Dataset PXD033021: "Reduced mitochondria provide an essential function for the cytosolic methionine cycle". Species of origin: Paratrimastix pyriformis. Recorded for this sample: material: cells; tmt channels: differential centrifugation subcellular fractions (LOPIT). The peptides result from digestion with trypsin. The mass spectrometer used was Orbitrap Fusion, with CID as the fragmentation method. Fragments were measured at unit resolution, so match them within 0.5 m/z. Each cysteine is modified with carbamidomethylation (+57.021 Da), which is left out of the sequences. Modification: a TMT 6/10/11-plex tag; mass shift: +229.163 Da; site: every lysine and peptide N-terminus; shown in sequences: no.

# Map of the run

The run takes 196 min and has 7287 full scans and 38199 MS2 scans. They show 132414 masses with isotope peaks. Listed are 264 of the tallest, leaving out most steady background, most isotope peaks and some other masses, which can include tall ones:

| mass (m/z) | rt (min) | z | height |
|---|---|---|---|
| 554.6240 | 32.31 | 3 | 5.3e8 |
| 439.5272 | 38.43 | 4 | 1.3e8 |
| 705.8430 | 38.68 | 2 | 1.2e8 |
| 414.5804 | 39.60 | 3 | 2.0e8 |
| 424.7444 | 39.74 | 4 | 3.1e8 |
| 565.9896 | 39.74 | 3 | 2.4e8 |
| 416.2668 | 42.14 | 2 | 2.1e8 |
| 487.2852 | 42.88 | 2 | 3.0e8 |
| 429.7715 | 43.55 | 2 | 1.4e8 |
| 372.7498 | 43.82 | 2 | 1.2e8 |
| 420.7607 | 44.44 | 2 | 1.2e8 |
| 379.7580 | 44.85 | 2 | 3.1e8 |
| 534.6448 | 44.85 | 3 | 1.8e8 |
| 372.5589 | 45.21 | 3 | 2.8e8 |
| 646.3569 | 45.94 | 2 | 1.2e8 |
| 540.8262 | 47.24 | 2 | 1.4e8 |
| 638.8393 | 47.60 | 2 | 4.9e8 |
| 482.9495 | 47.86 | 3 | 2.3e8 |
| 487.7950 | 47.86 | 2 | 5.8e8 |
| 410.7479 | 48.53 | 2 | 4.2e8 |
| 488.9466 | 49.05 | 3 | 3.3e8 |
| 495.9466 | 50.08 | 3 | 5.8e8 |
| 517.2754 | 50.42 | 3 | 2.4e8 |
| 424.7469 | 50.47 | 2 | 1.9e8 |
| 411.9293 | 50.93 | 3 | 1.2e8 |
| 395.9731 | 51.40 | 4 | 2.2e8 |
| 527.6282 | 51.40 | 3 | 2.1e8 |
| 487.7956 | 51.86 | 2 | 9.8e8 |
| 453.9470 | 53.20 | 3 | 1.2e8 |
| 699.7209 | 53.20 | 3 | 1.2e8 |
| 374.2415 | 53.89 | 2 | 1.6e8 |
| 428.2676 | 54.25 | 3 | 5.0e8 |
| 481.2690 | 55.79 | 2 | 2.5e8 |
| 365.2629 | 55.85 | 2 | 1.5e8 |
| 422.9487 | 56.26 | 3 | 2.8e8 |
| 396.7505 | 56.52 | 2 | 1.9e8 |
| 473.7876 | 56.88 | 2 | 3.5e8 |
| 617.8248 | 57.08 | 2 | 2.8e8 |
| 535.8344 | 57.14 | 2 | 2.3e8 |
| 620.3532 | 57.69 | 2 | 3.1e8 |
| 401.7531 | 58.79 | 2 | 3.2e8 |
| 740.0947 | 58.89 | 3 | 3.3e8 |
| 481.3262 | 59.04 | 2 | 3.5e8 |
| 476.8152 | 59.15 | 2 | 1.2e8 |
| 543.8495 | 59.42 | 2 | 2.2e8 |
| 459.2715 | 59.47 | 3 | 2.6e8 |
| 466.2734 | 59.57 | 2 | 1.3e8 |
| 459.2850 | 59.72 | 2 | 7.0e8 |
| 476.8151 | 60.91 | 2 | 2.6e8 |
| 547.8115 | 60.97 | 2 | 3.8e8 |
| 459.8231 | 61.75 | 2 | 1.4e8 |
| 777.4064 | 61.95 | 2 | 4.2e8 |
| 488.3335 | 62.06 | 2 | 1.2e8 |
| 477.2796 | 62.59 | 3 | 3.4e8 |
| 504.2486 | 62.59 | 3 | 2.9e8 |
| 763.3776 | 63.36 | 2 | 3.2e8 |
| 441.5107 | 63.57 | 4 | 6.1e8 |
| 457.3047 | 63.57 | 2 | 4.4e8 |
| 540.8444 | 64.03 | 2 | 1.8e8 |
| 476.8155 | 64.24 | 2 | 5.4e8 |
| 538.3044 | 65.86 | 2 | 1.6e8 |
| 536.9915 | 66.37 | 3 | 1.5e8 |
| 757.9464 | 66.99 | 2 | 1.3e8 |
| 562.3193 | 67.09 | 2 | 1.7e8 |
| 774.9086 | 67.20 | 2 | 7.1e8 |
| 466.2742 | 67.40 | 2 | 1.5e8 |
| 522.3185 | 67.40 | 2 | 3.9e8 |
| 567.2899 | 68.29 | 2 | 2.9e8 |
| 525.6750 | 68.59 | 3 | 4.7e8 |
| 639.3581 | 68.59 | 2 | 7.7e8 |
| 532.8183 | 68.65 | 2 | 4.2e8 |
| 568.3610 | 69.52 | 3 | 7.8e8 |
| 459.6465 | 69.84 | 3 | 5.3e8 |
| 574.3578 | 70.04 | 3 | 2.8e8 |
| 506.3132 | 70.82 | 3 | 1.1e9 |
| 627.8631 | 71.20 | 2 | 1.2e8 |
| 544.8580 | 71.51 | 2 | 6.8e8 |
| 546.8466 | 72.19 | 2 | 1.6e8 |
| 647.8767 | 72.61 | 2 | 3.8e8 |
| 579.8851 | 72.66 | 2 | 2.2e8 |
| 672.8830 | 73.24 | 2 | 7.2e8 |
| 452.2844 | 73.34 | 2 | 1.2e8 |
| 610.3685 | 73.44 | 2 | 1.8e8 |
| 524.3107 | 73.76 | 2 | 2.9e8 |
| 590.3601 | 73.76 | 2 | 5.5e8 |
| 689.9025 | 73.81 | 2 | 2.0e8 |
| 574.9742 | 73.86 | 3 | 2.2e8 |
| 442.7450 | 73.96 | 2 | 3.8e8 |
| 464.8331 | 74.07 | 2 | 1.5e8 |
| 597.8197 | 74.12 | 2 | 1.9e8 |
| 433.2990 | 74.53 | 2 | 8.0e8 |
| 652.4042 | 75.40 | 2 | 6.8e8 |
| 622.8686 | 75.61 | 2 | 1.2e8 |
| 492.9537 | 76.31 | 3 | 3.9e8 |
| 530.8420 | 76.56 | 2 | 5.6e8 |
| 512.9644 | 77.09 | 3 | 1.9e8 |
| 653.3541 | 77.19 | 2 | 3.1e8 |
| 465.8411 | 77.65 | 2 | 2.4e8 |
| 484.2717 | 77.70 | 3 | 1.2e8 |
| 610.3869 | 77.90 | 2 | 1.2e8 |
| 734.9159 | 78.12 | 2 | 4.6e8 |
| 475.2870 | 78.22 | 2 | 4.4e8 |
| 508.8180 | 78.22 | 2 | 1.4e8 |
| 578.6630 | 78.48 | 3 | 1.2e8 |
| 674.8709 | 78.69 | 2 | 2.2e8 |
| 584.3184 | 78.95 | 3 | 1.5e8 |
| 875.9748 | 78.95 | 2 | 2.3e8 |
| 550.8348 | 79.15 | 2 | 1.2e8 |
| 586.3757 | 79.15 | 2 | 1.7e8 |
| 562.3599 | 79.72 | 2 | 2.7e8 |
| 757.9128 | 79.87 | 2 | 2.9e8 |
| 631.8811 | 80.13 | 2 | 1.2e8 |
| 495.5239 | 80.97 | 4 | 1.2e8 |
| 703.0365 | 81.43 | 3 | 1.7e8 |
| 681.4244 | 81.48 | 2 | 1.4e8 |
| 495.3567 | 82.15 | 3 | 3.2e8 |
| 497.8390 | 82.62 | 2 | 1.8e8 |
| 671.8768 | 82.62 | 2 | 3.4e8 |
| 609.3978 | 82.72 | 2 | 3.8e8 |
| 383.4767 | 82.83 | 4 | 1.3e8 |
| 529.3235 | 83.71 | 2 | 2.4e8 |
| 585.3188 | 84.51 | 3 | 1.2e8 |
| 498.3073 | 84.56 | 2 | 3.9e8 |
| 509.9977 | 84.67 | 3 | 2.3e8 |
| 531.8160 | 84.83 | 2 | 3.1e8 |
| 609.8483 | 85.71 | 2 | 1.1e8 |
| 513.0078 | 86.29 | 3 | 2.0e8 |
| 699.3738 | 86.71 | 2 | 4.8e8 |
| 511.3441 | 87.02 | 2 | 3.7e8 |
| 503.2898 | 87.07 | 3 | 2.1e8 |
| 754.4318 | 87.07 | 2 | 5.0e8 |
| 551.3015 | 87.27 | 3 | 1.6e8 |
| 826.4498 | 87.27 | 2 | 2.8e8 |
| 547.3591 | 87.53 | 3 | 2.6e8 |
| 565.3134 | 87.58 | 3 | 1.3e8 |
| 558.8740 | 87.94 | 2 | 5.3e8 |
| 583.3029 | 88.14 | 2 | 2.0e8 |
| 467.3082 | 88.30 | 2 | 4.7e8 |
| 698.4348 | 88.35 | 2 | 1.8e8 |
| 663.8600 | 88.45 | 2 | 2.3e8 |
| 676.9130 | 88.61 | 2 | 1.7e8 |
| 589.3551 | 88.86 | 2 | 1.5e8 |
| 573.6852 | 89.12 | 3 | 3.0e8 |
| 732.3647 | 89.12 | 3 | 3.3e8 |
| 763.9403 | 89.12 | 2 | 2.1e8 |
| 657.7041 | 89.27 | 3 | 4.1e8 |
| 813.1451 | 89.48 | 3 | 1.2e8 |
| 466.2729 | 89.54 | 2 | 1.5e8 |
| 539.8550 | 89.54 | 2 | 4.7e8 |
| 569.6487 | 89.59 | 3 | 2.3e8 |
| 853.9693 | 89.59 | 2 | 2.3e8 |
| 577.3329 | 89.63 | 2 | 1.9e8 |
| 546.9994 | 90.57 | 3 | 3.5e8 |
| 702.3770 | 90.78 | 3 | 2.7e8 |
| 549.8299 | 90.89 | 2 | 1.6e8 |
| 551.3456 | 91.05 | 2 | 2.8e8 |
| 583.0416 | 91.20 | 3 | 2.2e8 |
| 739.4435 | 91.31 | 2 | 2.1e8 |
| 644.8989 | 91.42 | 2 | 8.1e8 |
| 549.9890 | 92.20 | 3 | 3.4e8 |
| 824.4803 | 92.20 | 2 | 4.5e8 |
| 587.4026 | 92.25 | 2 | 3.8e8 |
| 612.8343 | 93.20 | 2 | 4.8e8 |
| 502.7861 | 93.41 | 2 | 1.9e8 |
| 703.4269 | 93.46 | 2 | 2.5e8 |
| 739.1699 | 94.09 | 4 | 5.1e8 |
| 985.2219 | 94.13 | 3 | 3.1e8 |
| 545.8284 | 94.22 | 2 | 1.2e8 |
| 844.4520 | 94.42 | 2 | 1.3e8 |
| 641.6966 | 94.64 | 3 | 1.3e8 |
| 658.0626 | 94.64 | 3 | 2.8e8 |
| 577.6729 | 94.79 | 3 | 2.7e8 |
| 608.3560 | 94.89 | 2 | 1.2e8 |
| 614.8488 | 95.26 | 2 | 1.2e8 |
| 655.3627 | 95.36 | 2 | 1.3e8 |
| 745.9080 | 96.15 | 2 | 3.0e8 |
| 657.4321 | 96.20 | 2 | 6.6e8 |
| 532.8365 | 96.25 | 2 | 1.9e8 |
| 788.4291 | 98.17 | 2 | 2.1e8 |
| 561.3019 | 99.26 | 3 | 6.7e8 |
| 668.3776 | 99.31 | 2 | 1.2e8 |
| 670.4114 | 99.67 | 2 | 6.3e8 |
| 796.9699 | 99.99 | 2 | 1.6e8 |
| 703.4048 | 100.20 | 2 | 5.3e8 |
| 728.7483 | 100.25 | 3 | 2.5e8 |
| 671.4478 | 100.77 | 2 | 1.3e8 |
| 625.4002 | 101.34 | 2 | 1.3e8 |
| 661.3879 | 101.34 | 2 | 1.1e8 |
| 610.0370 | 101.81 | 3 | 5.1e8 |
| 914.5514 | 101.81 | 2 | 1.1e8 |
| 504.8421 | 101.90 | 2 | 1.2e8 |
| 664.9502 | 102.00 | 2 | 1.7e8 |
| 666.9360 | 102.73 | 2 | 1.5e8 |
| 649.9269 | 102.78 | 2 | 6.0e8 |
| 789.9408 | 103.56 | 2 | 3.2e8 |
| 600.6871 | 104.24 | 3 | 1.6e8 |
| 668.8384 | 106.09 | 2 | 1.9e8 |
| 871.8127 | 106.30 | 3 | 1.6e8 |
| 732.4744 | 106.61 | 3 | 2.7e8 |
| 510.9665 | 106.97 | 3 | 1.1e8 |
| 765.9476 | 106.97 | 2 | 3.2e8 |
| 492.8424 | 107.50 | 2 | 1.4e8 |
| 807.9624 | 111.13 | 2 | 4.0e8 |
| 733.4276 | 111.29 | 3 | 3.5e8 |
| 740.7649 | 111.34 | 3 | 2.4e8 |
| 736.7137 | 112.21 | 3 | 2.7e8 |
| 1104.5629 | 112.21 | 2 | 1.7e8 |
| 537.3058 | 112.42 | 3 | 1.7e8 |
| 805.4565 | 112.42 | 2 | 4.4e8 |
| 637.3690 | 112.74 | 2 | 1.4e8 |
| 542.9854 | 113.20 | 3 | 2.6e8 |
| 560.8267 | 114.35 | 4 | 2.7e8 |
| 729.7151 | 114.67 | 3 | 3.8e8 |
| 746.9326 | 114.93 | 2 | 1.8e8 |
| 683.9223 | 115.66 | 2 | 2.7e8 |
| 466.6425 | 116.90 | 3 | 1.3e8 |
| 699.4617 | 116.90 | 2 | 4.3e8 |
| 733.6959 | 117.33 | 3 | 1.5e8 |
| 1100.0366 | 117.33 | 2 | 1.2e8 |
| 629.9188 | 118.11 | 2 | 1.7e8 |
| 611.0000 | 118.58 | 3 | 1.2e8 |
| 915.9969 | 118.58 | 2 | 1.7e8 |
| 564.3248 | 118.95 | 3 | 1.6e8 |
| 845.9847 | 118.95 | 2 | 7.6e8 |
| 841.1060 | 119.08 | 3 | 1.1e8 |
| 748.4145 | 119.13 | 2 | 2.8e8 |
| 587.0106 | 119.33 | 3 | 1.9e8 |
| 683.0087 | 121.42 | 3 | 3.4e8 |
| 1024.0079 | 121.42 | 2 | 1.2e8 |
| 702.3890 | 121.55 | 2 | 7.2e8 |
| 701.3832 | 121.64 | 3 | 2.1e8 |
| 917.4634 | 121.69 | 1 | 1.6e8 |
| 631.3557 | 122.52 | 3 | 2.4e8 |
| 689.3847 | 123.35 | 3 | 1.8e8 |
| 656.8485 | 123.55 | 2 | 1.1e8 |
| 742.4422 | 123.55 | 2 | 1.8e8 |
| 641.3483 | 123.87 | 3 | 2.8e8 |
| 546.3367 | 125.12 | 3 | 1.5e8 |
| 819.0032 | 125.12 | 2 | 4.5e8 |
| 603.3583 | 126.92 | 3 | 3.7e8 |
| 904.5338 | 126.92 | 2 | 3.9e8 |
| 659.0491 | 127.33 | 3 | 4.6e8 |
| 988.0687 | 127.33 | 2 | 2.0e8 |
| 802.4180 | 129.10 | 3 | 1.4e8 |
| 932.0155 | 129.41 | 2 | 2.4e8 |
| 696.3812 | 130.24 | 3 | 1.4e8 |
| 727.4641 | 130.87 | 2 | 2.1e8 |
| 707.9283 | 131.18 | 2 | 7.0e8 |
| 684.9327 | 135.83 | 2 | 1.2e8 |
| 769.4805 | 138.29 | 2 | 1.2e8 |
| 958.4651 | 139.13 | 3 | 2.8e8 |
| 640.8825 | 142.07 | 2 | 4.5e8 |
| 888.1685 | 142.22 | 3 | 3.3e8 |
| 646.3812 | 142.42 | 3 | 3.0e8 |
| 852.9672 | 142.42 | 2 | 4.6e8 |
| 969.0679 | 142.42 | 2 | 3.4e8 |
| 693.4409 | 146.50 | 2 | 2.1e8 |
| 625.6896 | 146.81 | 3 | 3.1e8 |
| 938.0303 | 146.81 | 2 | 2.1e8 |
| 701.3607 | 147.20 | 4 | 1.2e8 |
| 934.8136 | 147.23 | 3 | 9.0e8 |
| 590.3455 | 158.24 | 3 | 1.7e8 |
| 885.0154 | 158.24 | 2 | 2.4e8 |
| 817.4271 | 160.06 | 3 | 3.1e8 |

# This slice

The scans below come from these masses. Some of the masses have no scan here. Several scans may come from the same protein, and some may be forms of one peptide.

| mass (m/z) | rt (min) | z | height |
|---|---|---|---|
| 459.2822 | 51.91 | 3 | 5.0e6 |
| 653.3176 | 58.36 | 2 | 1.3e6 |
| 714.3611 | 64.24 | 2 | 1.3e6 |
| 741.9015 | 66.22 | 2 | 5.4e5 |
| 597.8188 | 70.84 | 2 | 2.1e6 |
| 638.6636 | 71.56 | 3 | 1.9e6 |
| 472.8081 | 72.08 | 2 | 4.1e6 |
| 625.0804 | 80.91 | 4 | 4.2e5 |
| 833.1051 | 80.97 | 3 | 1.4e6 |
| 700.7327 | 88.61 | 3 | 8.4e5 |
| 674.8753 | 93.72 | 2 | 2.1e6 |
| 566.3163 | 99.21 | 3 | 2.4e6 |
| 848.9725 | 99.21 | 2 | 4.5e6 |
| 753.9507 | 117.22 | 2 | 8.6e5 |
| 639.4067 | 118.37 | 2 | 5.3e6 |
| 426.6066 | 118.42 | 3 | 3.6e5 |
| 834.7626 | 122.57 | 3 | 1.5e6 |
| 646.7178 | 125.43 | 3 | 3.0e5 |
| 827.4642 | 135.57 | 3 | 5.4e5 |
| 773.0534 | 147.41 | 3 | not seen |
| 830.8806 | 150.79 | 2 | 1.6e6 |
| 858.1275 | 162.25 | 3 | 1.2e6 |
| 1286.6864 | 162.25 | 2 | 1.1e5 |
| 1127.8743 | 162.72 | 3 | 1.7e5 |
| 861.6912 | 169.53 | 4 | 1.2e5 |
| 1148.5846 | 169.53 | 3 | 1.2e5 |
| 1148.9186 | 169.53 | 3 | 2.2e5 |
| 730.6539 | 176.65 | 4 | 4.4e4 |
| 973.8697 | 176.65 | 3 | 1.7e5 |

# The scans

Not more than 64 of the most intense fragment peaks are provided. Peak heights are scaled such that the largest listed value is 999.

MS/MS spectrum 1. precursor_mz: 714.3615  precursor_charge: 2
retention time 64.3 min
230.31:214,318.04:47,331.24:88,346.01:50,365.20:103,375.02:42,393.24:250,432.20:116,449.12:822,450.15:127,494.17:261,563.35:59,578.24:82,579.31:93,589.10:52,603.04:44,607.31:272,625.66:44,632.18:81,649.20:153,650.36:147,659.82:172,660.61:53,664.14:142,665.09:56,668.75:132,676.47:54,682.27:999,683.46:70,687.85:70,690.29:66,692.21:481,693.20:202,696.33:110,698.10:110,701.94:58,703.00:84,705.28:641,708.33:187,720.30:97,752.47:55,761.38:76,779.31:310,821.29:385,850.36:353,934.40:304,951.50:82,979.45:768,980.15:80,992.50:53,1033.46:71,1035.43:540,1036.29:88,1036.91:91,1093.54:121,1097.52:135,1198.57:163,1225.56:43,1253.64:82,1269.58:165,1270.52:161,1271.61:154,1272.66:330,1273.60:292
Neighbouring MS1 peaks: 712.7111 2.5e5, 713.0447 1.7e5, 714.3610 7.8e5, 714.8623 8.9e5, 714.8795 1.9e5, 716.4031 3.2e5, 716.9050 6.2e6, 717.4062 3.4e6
Possible identities:
1. YTLTAAEGGCR [99%]
Protein: Microtubule-associated protein (PAPYR_2666, A0ABQ8UT06)
Annotated peaks: 318.04 y2-NH3, 365.20 a1, 375.02 y3-NH3, 393.24 b1, 449.12 y4, 450.15 y4 isotope, 494.17 b2, 578.24 y5, 579.31 a3, 607.31 b3, 632.18 y6-NH3, 649.20 y6, 690.29 b4-H2O, 705.28 precursor-H2O++, 708.33 b4, 720.30 y7, 761.38 b5-H2O, 779.31 b5, 821.29 y8, 850.36 b6, 934.40 y9, 951.50 a7, 979.45 b7, 1035.43 y10, 1036.29 y10 isotope, 1093.54 b9, 1225.56 a10, 1253.64 b10

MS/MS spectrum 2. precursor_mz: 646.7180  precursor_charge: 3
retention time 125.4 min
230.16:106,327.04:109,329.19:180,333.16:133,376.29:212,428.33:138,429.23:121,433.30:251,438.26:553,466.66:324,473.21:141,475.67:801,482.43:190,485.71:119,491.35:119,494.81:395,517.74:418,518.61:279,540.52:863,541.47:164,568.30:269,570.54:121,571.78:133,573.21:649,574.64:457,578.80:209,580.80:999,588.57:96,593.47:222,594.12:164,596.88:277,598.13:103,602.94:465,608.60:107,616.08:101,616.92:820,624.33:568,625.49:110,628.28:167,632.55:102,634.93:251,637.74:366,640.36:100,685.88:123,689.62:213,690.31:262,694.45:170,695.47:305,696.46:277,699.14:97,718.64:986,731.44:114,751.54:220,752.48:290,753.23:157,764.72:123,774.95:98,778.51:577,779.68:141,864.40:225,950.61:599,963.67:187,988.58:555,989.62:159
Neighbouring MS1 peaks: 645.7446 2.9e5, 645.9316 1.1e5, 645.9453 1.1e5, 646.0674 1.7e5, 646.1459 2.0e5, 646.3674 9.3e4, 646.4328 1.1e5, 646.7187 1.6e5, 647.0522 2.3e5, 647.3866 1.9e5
Possible identities:
1. PGAIPLPIPTQPPTPGR [99%]
Protein: DNA-directed RNA polymerase I subunit RPA43 (PAPYR_10513, A0ABQ8U8G3)
Annotated peaks: 327.04 b1, 329.19 y3, 475.67 y9++, 494.81 b8++, 568.30 b4, 580.80 y11++, 594.12 b10++, 624.33 y6, 625.49 y6 isotope, 637.74 y12++, 685.88 y13++, 752.48 y7, 778.51 b6, 779.68 b6 isotope, 950.61 y9, 988.58 b8, 989.62 b8 isotope

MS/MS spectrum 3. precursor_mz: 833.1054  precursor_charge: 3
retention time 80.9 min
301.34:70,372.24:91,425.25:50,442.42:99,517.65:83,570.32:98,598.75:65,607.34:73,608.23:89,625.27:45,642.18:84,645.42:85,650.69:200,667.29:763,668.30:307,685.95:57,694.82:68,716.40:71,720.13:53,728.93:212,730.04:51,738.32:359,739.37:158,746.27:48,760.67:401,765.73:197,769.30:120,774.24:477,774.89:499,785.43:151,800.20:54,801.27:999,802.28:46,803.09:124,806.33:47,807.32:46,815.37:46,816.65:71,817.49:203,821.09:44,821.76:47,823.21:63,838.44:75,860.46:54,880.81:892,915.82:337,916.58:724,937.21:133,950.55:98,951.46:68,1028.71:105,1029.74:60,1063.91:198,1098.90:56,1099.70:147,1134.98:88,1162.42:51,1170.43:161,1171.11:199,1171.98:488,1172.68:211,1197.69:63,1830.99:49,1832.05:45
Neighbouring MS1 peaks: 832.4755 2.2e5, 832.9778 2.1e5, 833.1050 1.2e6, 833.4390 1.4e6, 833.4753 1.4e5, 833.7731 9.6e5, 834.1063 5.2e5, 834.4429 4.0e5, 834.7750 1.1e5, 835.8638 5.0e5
Possible identities:
1. AAPRPPCYASSCIVAPGAPVAR [99%]
Protein: Microtubule-associated protein (PAPYR_2666, A0ABQ8UT06)
Annotated peaks: 301.34 b1, 372.24 b2, 425.25 y4-NH3, 442.42 y4, 570.32 y6, 608.23 b4-NH3, 625.27 b4, 650.69 b10++, 667.29 y7, 668.30 y7 isotope, 694.82 b11++, 738.32 y8, 739.37 y8 isotope, 765.73 b12-H2O++ or b12-NH3++, 774.24 b12++, 880.81 b14++, 915.82 b15++, 937.21 y18++, 950.55 y10, 951.46 y10 isotope, 1028.71 b18++, 1063.91 y20++, 1098.90 y21++, 1162.42 b21++, 1197.69 y12, 1830.99 b15, 1832.05 b15 isotope

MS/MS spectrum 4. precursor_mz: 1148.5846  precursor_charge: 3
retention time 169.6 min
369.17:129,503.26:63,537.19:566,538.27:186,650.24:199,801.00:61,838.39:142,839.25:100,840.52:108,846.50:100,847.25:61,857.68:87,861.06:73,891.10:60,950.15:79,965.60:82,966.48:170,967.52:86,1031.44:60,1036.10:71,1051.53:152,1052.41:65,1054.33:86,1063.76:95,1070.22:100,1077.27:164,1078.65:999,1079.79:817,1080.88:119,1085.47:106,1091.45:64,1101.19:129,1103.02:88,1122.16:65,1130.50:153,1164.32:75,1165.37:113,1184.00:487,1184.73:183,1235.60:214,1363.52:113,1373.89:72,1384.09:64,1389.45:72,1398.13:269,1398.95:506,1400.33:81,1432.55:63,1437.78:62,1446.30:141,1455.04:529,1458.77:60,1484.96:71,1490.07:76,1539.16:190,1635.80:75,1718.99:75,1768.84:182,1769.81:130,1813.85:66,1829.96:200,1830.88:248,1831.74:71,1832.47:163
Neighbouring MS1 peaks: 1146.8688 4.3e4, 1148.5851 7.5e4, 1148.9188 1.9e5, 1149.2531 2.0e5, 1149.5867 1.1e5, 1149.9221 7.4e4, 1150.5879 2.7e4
Possible identities:
1. FEVTCVLPDGTCCPPVFALSSNILPAPPR [90%]
Protein: Microtubule-associated protein (PAPYR_2666, A0ABQ8UT06)
Annotated peaks: 369.17 y3, 537.19 y5, 538.27 y5 isotope, 650.24 y6, 838.39 y16++ or a5, 965.60 b6, 1031.44 b16++, 1051.53 y10, 1052.41 y10 isotope, 1077.27 y20++, 1078.65 b7, 1079.79 b7 isotope, 1184.00 y22++, 1235.60 y12, 1398.13 b23++, 1768.84 b13, 1769.81 b13 isotope

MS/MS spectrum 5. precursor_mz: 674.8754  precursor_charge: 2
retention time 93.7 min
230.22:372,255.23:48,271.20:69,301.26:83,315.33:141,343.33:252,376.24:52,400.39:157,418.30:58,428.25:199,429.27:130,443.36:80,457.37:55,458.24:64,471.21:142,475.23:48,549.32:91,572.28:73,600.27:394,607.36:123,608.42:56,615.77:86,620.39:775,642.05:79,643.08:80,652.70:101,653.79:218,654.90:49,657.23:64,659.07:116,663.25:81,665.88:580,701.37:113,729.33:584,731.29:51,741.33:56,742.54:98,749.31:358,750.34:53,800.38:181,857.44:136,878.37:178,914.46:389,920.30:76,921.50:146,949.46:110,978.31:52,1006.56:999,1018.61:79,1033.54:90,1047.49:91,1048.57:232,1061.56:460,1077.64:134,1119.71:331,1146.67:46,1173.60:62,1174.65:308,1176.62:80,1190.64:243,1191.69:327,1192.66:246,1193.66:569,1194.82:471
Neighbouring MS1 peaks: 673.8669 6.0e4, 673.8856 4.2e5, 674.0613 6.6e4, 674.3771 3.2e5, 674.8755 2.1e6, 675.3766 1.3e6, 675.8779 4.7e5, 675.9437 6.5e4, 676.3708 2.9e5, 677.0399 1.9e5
Possible identities:
1. LGAEEAGGFLR [99%]
Protein: Microtubule-associated protein (PAPYR_2666, A0ABQ8UT06)
Annotated peaks: 271.20 y2-NH3, 315.33 a1, 343.33 b1, 400.39 b2, 418.30 y3-NH3, 443.36 a3, 471.21 b3, 549.32 y5, 572.28 a4, 600.27 b4, 620.39 y6, 665.88 precursor-H2O++, 701.37 a5, 729.33 b5, 731.29 y7-H2O, 749.31 y7, 750.34 y7 isotope, 800.38 b6, 857.44 b7, 878.37 y8, 914.46 b8, 949.46 y9, 1006.56 y10, 1033.54 a9, 1061.56 b9, 1146.67 a10, 1174.65 b10

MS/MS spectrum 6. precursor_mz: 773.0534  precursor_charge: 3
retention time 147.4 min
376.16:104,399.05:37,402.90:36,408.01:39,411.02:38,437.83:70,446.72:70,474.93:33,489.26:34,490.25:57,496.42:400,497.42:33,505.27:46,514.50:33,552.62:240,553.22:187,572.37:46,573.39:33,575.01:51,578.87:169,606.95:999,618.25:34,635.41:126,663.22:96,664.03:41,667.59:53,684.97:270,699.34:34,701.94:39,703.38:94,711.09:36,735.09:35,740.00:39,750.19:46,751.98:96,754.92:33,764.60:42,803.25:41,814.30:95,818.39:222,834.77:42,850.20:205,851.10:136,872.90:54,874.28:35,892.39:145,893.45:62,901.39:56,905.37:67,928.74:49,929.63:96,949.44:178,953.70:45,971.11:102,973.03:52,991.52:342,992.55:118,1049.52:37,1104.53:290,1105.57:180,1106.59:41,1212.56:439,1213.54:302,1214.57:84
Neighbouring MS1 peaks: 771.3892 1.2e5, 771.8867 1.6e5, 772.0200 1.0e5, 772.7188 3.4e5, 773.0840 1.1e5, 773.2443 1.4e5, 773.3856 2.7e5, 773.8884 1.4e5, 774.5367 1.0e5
Possible identities:
1. FLDESAVIPDDAPM(ox)FTFR via the M+1 peak [80%]
Protein: DNA-directed RNA polymerase I subunit RPA43 (PAPYR_10513, A0ABQ8U8G3), if the peptide is right
Annotated peaks: 490.25 b2, 496.42 b7++, 553.22 y4-NH3, 606.95 y10++, 663.22 y11++, 699.34 y5-H2O, 751.98 b12++, 814.30 y6, 892.39 b6, 893.45 b6 isotope, 991.52 b7, 992.55 b7 isotope, 1104.53 b8, 1105.57 b8 isotope, 1212.56 y10, 1213.54 y10 isotope

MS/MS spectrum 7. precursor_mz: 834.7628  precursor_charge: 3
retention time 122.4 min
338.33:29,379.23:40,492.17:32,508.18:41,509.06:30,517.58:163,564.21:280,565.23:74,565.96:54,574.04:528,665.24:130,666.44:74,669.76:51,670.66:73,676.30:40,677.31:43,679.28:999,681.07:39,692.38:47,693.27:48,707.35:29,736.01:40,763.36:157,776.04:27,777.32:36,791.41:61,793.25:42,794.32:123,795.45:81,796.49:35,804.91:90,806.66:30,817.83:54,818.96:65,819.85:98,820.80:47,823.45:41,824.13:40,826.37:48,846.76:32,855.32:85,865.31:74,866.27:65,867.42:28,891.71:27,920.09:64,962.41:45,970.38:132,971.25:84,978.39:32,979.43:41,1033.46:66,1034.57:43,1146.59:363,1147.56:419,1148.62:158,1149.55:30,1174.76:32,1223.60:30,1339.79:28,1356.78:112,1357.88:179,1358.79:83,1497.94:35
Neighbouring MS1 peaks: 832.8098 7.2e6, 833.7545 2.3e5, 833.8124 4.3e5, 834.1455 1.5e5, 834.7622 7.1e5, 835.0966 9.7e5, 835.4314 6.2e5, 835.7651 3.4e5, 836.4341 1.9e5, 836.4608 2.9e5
Possible identities:
1. DYPADQNLPPALLAETPEYR [99%]
Protein: Microtubule-associated protein (PAPYR_2666, A0ABQ8UT06)
Annotated peaks: 508.18 b2, 564.21 y4, 565.23 y4 isotope, 574.04 b8++, 665.24 y5, 676.30 b4, 679.28 y12++, 763.36 a5 or b12++, 777.32 y6-NH3, 791.41 b5, 794.32 y6, 795.45 y6 isotope, 819.85 b13++, 855.32 b14++, 865.31 y7, 970.38 b16++, 978.39 y8, 1033.46 b7, 1034.57 b7 isotope, 1146.59 b8, 1356.78 y12

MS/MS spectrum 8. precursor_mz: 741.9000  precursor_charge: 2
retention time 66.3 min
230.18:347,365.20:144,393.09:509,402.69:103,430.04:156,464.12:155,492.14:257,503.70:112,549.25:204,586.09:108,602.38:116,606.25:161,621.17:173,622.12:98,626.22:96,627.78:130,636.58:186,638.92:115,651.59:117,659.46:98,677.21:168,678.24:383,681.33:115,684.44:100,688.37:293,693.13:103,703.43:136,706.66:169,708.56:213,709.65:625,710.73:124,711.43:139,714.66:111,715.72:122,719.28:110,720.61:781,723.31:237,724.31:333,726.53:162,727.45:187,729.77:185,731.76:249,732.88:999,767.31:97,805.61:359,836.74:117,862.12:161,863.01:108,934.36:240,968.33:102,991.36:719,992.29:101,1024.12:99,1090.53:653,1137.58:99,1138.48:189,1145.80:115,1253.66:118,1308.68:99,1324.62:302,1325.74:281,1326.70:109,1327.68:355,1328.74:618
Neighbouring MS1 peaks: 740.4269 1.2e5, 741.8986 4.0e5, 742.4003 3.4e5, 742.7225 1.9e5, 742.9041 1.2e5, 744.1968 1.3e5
Possible identities:
1. YVGGAQGPSVYR [99%]
Protein: Microtubule-associated protein (PAPYR_2666, A0ABQ8UT06)
Annotated peaks: 365.20 a1, 393.09 b1, 464.12 a2, 492.14 b2, 549.25 b3, 606.25 b4, 621.17 y5, 677.21 b5, 678.24 y6, 732.88 precursor-H2O++, 934.36 y9, 991.36 y10, 992.29 y10 isotope, 1090.53 y11, 1308.68 b11

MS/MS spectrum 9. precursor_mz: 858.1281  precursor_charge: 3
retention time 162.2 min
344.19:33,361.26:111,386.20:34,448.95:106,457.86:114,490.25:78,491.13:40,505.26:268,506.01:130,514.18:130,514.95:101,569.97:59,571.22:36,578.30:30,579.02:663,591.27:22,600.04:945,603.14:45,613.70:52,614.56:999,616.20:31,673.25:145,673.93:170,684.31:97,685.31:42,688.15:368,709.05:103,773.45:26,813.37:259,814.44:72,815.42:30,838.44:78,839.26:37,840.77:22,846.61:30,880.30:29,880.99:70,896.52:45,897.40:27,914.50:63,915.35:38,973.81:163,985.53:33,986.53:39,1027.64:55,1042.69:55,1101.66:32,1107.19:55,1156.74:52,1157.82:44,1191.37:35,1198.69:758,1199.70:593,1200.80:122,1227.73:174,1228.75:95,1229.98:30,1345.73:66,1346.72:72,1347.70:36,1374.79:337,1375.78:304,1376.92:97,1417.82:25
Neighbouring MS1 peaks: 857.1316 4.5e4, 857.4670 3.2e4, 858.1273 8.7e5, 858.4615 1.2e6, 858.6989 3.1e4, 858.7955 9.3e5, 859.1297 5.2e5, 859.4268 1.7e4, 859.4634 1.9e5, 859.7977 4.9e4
Possible identities:
1. NNLIETLEAFPQCPLLESVR [99%]
Protein: Microtubule-associated protein (PAPYR_2666, A0ABQ8UT06)
Annotated peaks: 361.26 y3, 457.86 b6++, 490.25 y4, 579.02 b8++, 600.04 y10++, 614.56 b9++, 673.25 y11++, 684.31 b4, 685.31 b4 isotope, 688.15 b10++, 709.05 y12++, 773.45 y13++, 813.37 y7 or b5, 896.52 b6-H2O, 897.40 b6-H2O isotope, 914.50 b6, 915.35 b6 isotope, 973.81 y8, 985.53 b15++, 1027.64 b7, 1101.66 y9, 1156.74 b8, 1157.82 b8 isotope, 1198.69 y10, 1227.73 b9, 1228.75 b9 isotope, 1345.73 y11, 1374.79 b10, 1375.78 b10 isotope

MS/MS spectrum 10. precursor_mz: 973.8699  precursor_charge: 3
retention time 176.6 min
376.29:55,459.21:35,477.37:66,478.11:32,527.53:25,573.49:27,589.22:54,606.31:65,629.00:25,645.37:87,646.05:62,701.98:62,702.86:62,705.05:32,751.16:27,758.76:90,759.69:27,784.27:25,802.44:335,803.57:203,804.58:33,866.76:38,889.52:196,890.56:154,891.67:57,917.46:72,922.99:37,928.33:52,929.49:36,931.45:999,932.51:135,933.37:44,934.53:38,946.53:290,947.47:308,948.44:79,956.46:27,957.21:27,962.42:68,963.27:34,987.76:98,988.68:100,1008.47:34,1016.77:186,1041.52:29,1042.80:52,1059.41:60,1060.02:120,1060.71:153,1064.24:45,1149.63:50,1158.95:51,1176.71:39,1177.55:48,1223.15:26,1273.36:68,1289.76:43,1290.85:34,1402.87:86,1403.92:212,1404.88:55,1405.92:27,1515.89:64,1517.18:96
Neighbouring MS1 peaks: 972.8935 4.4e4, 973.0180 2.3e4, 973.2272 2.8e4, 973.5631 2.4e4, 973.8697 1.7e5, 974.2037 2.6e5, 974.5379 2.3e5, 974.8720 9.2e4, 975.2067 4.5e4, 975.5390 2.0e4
Possible identities:
1. LDDGTGQFILILCNAIGSPVETK [99%]
Protein: Voltage-gated potassium channel subunit beta (PAPYR_4164, A0ABQ8UMT1)
Annotated peaks: 376.29 y1, 477.37 y2, 606.31 y3, 645.37 b10++, 701.98 b11++, 702.86 y11++, 758.76 b12++, 802.44 y5, 803.57 y5 isotope, 889.52 y6, 931.45 b15++, 946.53 y7, 987.76 b16++, 1060.02 b18++, 1176.71 b9, 1289.76 b10, 1290.85 b10 isotope, 1402.87 b11, 1515.89 b12

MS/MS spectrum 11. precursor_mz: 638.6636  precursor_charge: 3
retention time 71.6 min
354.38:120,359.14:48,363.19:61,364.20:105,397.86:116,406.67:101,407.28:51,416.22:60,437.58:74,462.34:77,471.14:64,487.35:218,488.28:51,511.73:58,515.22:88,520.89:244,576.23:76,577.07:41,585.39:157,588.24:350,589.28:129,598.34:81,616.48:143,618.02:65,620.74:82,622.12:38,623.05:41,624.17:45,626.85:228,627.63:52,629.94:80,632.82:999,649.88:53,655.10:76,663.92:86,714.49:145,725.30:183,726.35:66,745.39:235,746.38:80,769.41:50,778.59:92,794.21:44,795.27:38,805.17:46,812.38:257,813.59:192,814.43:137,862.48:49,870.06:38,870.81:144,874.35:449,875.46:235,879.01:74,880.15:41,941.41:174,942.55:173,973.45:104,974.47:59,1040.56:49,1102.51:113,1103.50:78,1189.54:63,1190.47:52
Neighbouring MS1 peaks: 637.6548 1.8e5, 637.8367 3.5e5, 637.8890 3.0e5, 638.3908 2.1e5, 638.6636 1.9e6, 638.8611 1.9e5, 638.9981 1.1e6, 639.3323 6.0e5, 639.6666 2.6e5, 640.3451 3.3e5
Possible identities:
1. GEVTEEVESHTQALR [99%]
Protein: Insoluble matrix shell protein 1 (PAPYR_6279, A0ABQ8UFJ8)
Annotated peaks: 359.14 y3, 363.19 y6++, 397.86 y7-H2O++, 406.67 y7++, 416.22 b2, 471.14 y8++, 487.35 y4 or b7++, 511.73 y9-H2O++, 515.22 b3, 520.89 y9++, 585.39 y10++, 588.24 y5, 589.28 y5 isotope, 598.34 b4-H2O, 632.82 precursor-H2O+++, 649.88 y11++, 663.92 b10++, 714.49 b11++, 725.30 y6, 726.35 y6 isotope, 745.39 b5, 746.38 b5 isotope, 769.41 b12-H2O++, 778.59 b12++, 812.38 y7, 870.81 b14++, 874.35 b6, 875.46 b6 isotope, 941.41 y8, 973.45 b7, 974.47 b7 isotope, 1040.56 y9, 1102.51 b8, 1103.50 b8 isotope, 1189.54 b9, 1190.47 b9 isotope

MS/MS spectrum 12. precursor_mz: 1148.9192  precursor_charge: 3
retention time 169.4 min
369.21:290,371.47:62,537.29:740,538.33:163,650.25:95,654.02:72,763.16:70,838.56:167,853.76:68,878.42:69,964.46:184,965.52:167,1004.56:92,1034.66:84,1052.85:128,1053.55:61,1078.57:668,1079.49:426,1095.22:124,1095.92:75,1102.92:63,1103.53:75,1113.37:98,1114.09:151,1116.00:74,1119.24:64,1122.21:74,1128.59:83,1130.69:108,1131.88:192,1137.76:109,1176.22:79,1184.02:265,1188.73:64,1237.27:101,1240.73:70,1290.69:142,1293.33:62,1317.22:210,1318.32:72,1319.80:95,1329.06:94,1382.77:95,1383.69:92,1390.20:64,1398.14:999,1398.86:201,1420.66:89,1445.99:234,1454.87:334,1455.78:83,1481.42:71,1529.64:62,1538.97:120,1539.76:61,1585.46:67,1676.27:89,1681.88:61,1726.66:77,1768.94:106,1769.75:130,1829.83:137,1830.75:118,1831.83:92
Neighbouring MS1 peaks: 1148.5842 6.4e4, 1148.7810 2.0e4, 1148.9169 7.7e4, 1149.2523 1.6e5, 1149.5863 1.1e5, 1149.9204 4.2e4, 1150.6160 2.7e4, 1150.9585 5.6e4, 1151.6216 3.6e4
Possible identities:
1. FEVTCVLPDGTCCPPVFALSSNILPAPPR via the M+1 peak [80%]
2. FEVTCVLPDGTCCPPVFALSSN(deam)ILPAPPR [10%]
A deamidated peptide is hard to tell from a heavier isotope of the unmodified one.
Protein: Microtubule-associated protein (PAPYR_2666, A0ABQ8UT06)
Annotated peaks, assuming the first: 369.21 y3, 537.29 y5, 538.33 y5 isotope, 650.25 y6, 838.56 y16++, 964.46 y9, 1078.57 b7, 1079.49 b7 isotope, 1095.92 b17-H2O++, 1184.02 y22++, 1290.69 b9, 1382.77 y13, 1383.69 y13 isotope, 1398.14 b23++, 1420.66 y26++ or a11

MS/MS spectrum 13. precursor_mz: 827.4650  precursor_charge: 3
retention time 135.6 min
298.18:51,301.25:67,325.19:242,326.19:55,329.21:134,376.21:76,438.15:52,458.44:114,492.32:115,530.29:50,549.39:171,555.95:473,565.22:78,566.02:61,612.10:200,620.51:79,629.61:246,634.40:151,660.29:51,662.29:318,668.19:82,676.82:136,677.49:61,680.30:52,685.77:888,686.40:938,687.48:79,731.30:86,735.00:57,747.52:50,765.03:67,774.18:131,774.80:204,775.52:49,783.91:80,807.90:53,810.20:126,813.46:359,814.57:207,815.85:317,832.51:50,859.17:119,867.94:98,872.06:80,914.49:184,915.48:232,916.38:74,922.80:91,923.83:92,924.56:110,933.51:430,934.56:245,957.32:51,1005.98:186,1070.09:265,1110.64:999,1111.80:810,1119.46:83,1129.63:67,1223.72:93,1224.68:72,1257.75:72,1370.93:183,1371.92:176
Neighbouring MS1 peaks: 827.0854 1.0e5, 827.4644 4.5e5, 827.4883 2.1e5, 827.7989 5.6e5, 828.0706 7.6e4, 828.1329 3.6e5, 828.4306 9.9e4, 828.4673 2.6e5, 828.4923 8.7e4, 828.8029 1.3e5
Possible identities:
1. VVTMATTPVQLPVTPAELGGNR [90%]
Protein: Insoluble matrix shell protein 1 (PAPYR_6279, A0ABQ8UFJ8)
Annotated peaks: 301.25 a1, 329.21 b1 or y3-NH3, 555.95 y11++, 629.61 b10++, 660.29 b4, 676.82 y13++ or b11-H2O++, 686.40 b11++, 783.91 b13++, 813.46 y8, 814.57 y8 isotope, 832.51 b6, 914.49 y9, 915.48 b7-H2O, 916.38 b7-H2O isotope, 933.51 b7, 934.56 b7 isotope, 1110.64 y11, 1111.80 y11 isotope, 1129.63 b9, 1223.72 y12, 1224.68 y12 isotope, 1257.75 b10, 1370.93 b11, 1371.92 b11 isotope

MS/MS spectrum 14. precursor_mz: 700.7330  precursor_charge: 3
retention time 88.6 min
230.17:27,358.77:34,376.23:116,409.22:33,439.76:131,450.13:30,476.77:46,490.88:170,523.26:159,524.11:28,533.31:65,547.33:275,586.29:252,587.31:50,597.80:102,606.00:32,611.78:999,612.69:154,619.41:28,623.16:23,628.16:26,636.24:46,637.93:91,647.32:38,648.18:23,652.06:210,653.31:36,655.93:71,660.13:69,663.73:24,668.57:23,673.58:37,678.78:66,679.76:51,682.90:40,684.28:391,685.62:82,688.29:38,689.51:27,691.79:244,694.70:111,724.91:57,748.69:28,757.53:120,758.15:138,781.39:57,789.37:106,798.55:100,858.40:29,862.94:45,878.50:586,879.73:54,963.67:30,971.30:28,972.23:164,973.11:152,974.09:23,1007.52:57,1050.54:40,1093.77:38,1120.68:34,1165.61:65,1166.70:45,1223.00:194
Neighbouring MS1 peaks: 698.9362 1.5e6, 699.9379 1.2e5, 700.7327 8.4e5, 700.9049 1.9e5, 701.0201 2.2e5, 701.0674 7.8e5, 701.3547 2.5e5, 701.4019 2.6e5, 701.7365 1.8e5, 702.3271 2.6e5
Possible identities:
1. KETYLEPEEFK [99%]
Protein: Uncharacterized protein (PAPYR_164, A0ABQ8UV14)
Annotated peaks: 358.77 b2++, 376.23 y1, 409.22 b3++, 439.76 y5++, 490.88 b4++, 523.26 y2, 524.11 y2 isotope, 547.33 b5++, 611.78 b6++, 684.28 y9-H2O++ or y9-NH3++, 694.70 precursor-H2O+++, 724.91 b8++, 757.53 y10++, 781.39 y4, 789.37 b9++, 862.94 b10++, 878.50 y5, 1007.52 y6, 1093.77 b5, 1120.68 y7

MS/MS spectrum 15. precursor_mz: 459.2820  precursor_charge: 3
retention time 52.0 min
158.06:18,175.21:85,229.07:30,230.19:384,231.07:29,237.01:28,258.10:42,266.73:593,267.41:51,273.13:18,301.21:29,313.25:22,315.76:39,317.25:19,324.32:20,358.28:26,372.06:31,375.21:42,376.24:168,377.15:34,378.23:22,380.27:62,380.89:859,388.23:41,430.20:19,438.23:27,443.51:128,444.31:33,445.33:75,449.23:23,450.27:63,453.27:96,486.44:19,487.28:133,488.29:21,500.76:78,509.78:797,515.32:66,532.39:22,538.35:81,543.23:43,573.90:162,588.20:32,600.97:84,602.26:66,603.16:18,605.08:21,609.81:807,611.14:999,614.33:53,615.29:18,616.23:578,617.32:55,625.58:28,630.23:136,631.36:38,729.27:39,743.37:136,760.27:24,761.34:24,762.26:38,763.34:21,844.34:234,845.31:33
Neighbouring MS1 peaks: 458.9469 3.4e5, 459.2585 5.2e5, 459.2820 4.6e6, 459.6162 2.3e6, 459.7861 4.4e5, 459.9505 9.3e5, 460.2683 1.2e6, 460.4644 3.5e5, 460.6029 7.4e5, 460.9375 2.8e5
Possible identities:
1. DGIDLTRK [75%]
Protein: Uncharacterized protein (PAPYR_164, A0ABQ8UV14), if the peptide is right
Annotated peaks: 266.73 y2++, 315.76 b4++, 358.28 y1-H2O, 376.24 y1, 377.15 y1 isotope, 453.27 precursor-H2O+++, 487.28 a3, 500.76 b7++, 532.39 y2, 630.23 b4, 631.36 b4 isotope, 743.37 b5, 844.34 b6, 845.31 b6 isotope

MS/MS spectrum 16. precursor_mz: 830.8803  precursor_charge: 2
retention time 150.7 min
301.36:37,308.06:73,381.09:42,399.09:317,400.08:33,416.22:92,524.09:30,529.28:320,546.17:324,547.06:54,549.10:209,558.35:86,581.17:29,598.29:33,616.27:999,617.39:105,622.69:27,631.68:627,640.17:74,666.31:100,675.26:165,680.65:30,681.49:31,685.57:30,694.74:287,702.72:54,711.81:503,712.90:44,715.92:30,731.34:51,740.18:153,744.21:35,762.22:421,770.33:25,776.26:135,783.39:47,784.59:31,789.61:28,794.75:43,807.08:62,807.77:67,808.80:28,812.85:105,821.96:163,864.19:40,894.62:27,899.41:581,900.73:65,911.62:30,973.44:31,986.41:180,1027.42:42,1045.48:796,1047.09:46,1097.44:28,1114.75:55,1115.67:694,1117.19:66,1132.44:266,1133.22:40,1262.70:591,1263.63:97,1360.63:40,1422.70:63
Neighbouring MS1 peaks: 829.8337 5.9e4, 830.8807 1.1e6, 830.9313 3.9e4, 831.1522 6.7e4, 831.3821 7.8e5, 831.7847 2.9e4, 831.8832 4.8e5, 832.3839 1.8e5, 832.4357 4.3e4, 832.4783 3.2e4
Possible identities:
1. ADLSPWSEFCGY [99%]
Protein: Insoluble matrix shell protein 1 (PAPYR_6279, A0ABQ8UFJ8)
Annotated peaks: 381.09 y3-H2O, 399.09 y3, 400.08 y3 isotope, 416.22 b2, 529.28 b3, 546.17 y4, 547.06 y4 isotope, 598.29 b4-H2O, 616.27 b4, 617.39 b4 isotope, 675.26 y5, 744.21 y6-H2O, 762.22 y6, 821.96 precursor-H2O++, 899.41 b6, 986.41 b7, 1027.42 y8-H2O, 1045.48 y8, 1097.44 b8-H2O, 1115.67 b8, 1132.44 y9, 1262.70 b9, 1263.63 b9 isotope, 1360.63 y11, 1422.70 b10

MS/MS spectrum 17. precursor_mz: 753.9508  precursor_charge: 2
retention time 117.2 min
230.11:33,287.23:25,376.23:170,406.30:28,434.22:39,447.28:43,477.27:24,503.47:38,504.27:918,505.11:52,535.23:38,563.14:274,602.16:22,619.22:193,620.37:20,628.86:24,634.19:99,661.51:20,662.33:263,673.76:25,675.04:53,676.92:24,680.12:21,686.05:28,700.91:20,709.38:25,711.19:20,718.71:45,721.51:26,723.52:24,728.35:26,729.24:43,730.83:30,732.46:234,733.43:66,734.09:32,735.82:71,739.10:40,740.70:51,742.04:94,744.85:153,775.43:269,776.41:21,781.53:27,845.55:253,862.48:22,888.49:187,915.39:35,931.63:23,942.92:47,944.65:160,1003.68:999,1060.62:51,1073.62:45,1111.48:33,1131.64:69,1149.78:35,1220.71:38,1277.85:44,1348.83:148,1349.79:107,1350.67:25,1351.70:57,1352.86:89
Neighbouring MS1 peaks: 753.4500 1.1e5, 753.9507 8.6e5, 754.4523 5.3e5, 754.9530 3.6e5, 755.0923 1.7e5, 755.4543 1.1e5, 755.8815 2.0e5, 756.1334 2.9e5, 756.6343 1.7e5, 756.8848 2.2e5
Possible identities:
1. GFEVLIDGAK [99%]
Protein: Insoluble matrix shell protein 1 (PAPYR_6279, A0ABQ8UFJ8)
Annotated peaks: 287.23 b1, 376.23 y1, 406.30 a2, 434.22 b2, 447.28 y2, 504.27 y3, 505.11 y3 isotope, 535.23 a3, 563.14 b3, 619.22 y4, 620.37 y4 isotope, 662.33 b4, 732.46 y5, 733.43 y5 isotope, 744.85 precursor-H2O++, 775.43 b5, 776.41 b5 isotope, 845.55 y6, 888.49 b6, 944.65 y7, 1003.68 b7, 1060.62 b8, 1073.62 y8, 1131.64 b9, 1220.71 y9

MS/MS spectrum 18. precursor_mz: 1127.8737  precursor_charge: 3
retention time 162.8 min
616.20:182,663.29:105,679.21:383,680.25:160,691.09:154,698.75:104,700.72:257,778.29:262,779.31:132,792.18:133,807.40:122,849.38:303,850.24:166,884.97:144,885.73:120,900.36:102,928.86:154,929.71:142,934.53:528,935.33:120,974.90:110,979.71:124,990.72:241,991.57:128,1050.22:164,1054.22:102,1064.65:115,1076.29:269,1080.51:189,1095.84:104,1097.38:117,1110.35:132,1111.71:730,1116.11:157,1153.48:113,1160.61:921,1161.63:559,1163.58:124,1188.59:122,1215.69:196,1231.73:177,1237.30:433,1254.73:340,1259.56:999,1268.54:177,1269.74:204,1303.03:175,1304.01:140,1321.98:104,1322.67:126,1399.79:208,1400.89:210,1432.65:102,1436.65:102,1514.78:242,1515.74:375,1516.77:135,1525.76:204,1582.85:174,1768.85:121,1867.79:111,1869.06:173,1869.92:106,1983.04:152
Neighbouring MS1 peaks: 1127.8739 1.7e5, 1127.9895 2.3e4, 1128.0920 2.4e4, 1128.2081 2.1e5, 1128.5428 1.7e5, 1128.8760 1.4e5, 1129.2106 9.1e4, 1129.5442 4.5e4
Possible identities:
1. VSCIDWYDGAEGWVDPAAPTLAVGFENGR [99%]
Protein: Voltage-gated potassium channel subunit beta (PAPYR_4164, A0ABQ8UMT1)
Annotated peaks: 679.21 y6, 680.25 y6 isotope, 700.72 y14++, 778.29 y7, 779.31 y7 isotope, 807.40 y16++, 849.38 y8, 850.24 y8 isotope, 900.36 y17++, 928.86 y18++, 934.53 b14++, 1076.29 b17++, 1111.71 b18++, 1153.48 b7, 1160.61 y11, 1161.63 y11 isotope, 1231.73 y12, 1268.54 b8, 1399.79 y14, 1400.89 y14 isotope, 1514.78 y15, 1525.76 b11, 1582.85 b12, 1768.85 b13, 1867.79 b14, 1983.04 b15

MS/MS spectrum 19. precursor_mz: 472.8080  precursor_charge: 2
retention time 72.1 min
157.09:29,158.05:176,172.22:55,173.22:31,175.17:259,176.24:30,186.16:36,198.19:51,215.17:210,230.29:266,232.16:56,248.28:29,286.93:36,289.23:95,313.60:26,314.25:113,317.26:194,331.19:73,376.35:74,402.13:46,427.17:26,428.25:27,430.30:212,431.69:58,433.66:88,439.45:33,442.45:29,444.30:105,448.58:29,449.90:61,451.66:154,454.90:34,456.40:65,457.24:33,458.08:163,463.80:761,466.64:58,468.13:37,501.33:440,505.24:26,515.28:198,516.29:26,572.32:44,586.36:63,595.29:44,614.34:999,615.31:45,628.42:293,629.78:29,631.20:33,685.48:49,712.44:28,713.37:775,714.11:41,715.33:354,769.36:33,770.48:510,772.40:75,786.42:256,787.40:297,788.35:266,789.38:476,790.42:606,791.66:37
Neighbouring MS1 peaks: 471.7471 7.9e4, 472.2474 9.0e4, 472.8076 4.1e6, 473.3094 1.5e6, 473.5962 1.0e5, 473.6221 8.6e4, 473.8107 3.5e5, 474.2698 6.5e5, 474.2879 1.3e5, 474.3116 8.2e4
Possible identities:
1. SLALVGR [90%]
Protein: Microtubule-associated protein (PAPYR_2666, A0ABQ8UT06)
Annotated peaks: 157.09 y1-H2O, 158.05 y1-NH3, 175.17 y1, 215.17 y2-NH3, 232.16 y2, 289.23 a1, 314.25 y3-NH3, 317.26 b1, 331.19 y3, 430.30 b2, 444.30 y4, 463.80 precursor-H2O++, 501.33 b3, 515.28 y5, 516.29 y5 isotope, 614.34 b4, 615.31 b4 isotope, 628.42 y6, 685.48 a5, 713.37 b5, 770.48 b6

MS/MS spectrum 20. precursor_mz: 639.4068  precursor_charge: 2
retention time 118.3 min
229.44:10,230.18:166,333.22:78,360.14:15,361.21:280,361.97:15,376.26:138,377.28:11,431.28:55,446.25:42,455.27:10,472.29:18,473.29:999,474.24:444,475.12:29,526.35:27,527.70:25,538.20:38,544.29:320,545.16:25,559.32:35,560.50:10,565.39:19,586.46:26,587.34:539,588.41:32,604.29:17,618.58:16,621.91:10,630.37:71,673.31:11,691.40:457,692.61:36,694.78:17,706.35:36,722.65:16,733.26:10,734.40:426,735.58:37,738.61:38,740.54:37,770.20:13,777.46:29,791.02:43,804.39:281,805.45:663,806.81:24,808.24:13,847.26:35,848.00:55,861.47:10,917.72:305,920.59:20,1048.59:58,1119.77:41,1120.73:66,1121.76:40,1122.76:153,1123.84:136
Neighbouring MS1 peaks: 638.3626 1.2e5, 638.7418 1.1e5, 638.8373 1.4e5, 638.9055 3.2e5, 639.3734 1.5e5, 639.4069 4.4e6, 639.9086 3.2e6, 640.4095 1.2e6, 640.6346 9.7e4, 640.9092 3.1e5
Possible identities:
1. MLLFAPK [99%]
Protein: DNA-directed RNA polymerase I subunit RPA43 (PAPYR_10513, A0ABQ8U8G3)
Annotated peaks: 333.22 a1, 361.21 b1, 376.26 y1, 377.28 y1 isotope, 446.25 a2, 473.29 y2, 526.35 y3-H2O, 544.29 y3, 545.16 y3 isotope, 559.32 a3, 587.34 b3, 588.41 b3 isotope, 630.37 precursor-H2O++, 691.40 y4, 706.35 a4, 734.40 b4, 735.58 b4 isotope, 777.46 a5, 804.39 y5, 805.45 b5, 917.72 y6

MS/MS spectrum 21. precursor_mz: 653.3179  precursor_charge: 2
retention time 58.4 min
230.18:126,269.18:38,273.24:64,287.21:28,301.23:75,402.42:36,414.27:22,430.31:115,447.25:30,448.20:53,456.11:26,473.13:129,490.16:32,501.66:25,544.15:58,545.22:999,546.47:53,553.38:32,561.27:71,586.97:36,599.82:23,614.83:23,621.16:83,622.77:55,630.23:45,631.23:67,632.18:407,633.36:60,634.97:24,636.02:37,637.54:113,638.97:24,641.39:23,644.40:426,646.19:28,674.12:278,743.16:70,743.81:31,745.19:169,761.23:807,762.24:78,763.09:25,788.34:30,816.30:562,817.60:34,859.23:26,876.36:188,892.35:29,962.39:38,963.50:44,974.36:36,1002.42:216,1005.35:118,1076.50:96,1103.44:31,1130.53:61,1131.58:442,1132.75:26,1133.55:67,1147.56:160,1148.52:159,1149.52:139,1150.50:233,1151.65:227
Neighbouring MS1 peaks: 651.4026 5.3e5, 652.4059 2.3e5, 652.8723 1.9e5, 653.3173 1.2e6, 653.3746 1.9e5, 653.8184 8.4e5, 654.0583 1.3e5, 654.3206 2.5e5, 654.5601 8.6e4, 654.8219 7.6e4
Possible identities:
1. AEDEAAWER [99%]
Protein: Microtubule-associated protein (PAPYR_2666, A0ABQ8UT06)
Annotated peaks: 273.24 a1, 301.23 b1, 430.31 b2, 473.13 y3-NH3, 490.16 y3, 544.15 y4-NH3, 545.22 b3, 561.27 y4, 632.18 y5, 633.36 y5 isotope, 644.40 precursor-H2O++, 674.12 b4, 745.19 b5, 761.23 y6, 762.24 y6 isotope, 788.34 a6, 816.30 b6, 859.23 y7-NH3, 876.36 y7, 1002.42 b7, 1005.35 y8, 1103.44 a8, 1131.58 b8, 1132.75 b8 isotope

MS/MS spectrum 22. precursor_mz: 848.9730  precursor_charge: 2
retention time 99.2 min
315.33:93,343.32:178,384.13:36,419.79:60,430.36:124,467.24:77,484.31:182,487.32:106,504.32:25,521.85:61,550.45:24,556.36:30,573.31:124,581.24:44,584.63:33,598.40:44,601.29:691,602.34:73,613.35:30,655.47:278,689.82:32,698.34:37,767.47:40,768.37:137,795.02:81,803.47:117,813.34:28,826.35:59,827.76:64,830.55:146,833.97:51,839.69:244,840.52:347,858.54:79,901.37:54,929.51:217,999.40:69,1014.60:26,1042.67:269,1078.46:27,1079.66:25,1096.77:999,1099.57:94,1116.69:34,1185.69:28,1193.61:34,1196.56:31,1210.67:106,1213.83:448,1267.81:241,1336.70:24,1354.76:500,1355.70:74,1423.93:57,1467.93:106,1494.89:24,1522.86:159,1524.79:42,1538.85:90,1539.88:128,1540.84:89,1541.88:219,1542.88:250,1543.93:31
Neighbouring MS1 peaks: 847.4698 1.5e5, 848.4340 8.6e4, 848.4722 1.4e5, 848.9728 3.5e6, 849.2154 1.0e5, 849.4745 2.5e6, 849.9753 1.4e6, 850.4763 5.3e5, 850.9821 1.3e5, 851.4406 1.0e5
Possible identities:
1. LSGNPCALGNPLVR [99%]
Protein: Microtubule-associated protein (PAPYR_2666, A0ABQ8UT06)
Annotated peaks: 315.33 a1, 343.32 b1, 430.36 b2, 467.24 y4-NH3, 484.31 y4, 487.32 b3, 573.31 a4, 598.40 y5, 601.29 b4, 602.34 b4 isotope, 655.47 y6, 698.34 b5, 768.37 y7, 830.55 a6, 839.69 y8, 858.54 b6, 929.51 b7, 1014.60 a8, 1042.67 b8, 1096.77 y10, 1099.57 b9, 1185.69 a10, 1193.61 y11-NH3, 1196.56 b10-NH3, 1210.67 y11, 1213.83 b10, 1267.81 y12, 1336.70 y13-H2O, 1354.76 y13, 1355.70 y13 isotope, 1423.93 b12, 1494.89 a13, 1522.86 b13

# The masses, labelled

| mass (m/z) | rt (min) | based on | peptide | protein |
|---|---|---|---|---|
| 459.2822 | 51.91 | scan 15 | DGIDLTRK (uncertain) | Uncharacterized protein (A0ABQ8UV14), if the peptide is right |
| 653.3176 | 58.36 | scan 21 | AEDEAAWER | Microtubule-associated protein (A0ABQ8UT06) |
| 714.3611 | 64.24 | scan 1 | YTLTAAEGGCR | Microtubule-associated protein (A0ABQ8UT06) |
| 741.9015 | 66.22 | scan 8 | YVGGAQGPSVYR | Microtubule-associated protein (A0ABQ8UT06) |
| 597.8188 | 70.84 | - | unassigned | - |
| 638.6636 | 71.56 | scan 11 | GEVTEEVESHTQALR | Insoluble matrix shell protein 1 (A0ABQ8UFJ8) |
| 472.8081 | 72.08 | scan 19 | SLALVGR | Microtubule-associated protein (A0ABQ8UT06) |
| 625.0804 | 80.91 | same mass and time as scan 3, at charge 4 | AAPRPPCYASSCIVAPGAPVAR | Microtubule-associated protein (A0ABQ8UT06) |
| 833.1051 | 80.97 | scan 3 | AAPRPPCYASSCIVAPGAPVAR | Microtubule-associated protein (A0ABQ8UT06) |
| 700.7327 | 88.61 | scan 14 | KETYLEPEEFK | Uncharacterized protein (A0ABQ8UV14) |
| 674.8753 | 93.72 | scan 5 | LGAEEAGGFLR | Microtubule-associated protein (A0ABQ8UT06) |
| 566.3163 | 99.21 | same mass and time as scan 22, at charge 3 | LSGNPCALGNPLVR | Microtubule-associated protein (A0ABQ8UT06) |
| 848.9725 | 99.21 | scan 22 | LSGNPCALGNPLVR | Microtubule-associated protein (A0ABQ8UT06) |
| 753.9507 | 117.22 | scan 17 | GFEVLIDGAK | Insoluble matrix shell protein 1 (A0ABQ8UFJ8) |
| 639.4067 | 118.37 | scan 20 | MLLFAPK | DNA-directed RNA polymerase I subunit RPA43 (A0ABQ8U8G3) |
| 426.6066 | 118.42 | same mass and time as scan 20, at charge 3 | MLLFAPK | DNA-directed RNA polymerase I subunit RPA43 (A0ABQ8U8G3) |
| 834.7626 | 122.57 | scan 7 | DYPADQNLPPALLAETPEYR | Microtubule-associated protein (A0ABQ8UT06) |
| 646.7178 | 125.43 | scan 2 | PGAIPLPIPTQPPTPGR | DNA-directed RNA polymerase I subunit RPA43 (A0ABQ8U8G3) |
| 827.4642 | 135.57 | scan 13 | VVTMATTPVQLPVTPAELGGNR | Insoluble matrix shell protein 1 (A0ABQ8UFJ8) |
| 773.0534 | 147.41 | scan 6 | FLDESAVIPDDAPM(ox)FTFR via the M+1 peak (uncertain) | DNA-directed RNA polymerase I subunit RPA43 (A0ABQ8U8G3), if the peptide is right |
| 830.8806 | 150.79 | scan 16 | ADLSPWSEFCGY | Insoluble matrix shell protein 1 (A0ABQ8UFJ8) |
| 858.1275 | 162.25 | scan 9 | NNLIETLEAFPQCPLLESVR | Microtubule-associated protein (A0ABQ8UT06) |
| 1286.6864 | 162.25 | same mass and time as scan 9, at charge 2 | NNLIETLEAFPQCPLLESVR | Microtubule-associated protein (A0ABQ8UT06) |
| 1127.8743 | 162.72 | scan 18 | VSCIDWYDGAEGWVDPAAPTLAVGFENGR | Voltage-gated potassium channel subunit beta (A0ABQ8UMT1) |
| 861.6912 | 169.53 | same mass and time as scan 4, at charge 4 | FEVTCVLPDGTCCPPVFALSSNILPAPPR | Microtubule-associated protein (A0ABQ8UT06) |
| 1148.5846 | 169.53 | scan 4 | FEVTCVLPDGTCCPPVFALSSNILPAPPR | Microtubule-associated protein (A0ABQ8UT06) |
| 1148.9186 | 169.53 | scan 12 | FEVTCVLPDGTCCPPVFALSSNILPAPPR via the M+1 peak (uncertain) | Microtubule-associated protein (A0ABQ8UT06) |
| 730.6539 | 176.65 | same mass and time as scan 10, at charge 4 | LDDGTGQFILILCNAIGSPVETK | Voltage-gated potassium channel subunit beta (A0ABQ8UMT1) |
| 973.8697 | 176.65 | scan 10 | LDDGTGQFILILCNAIGSPVETK | Voltage-gated potassium channel subunit beta (A0ABQ8UMT1) |

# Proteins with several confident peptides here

- Scans 1, 3, 4, 5, 7, 8, 9, 12, 19, 21 and 22: 10 peptides of Microtubule-associated protein (PAPYR_2666, A0ABQ8UT06). These scans cover residues 165-198, 372-400, 422-433, 643-649, 994-1004, 1073-1092, 1119-1140, 1181-1189 and 1278-1288 of its 1735 residues.
- Scans 2 and 20: 2 peptides of DNA-directed RNA polymerase I subunit RPA43 (PAPYR_10513, A0ABQ8U8G3). These scans cover residues 80-86 and 262-278 of its 384 residues. Scan 6 may belong here too.
- Scans 10 and 18: 2 peptides of Voltage-gated potassium channel subunit beta (PAPYR_4164, A0ABQ8UMT1). These scans cover residues 199-227 and 409-431 of its 459 residues.
- Scans 11, 13, 16 and 17: 4 peptides of Insoluble matrix shell protein 1 (PAPYR_6279, A0ABQ8UFJ8). These scans cover residues 187-208, 438-452, 554-563 and 761-772 of its 783 residues.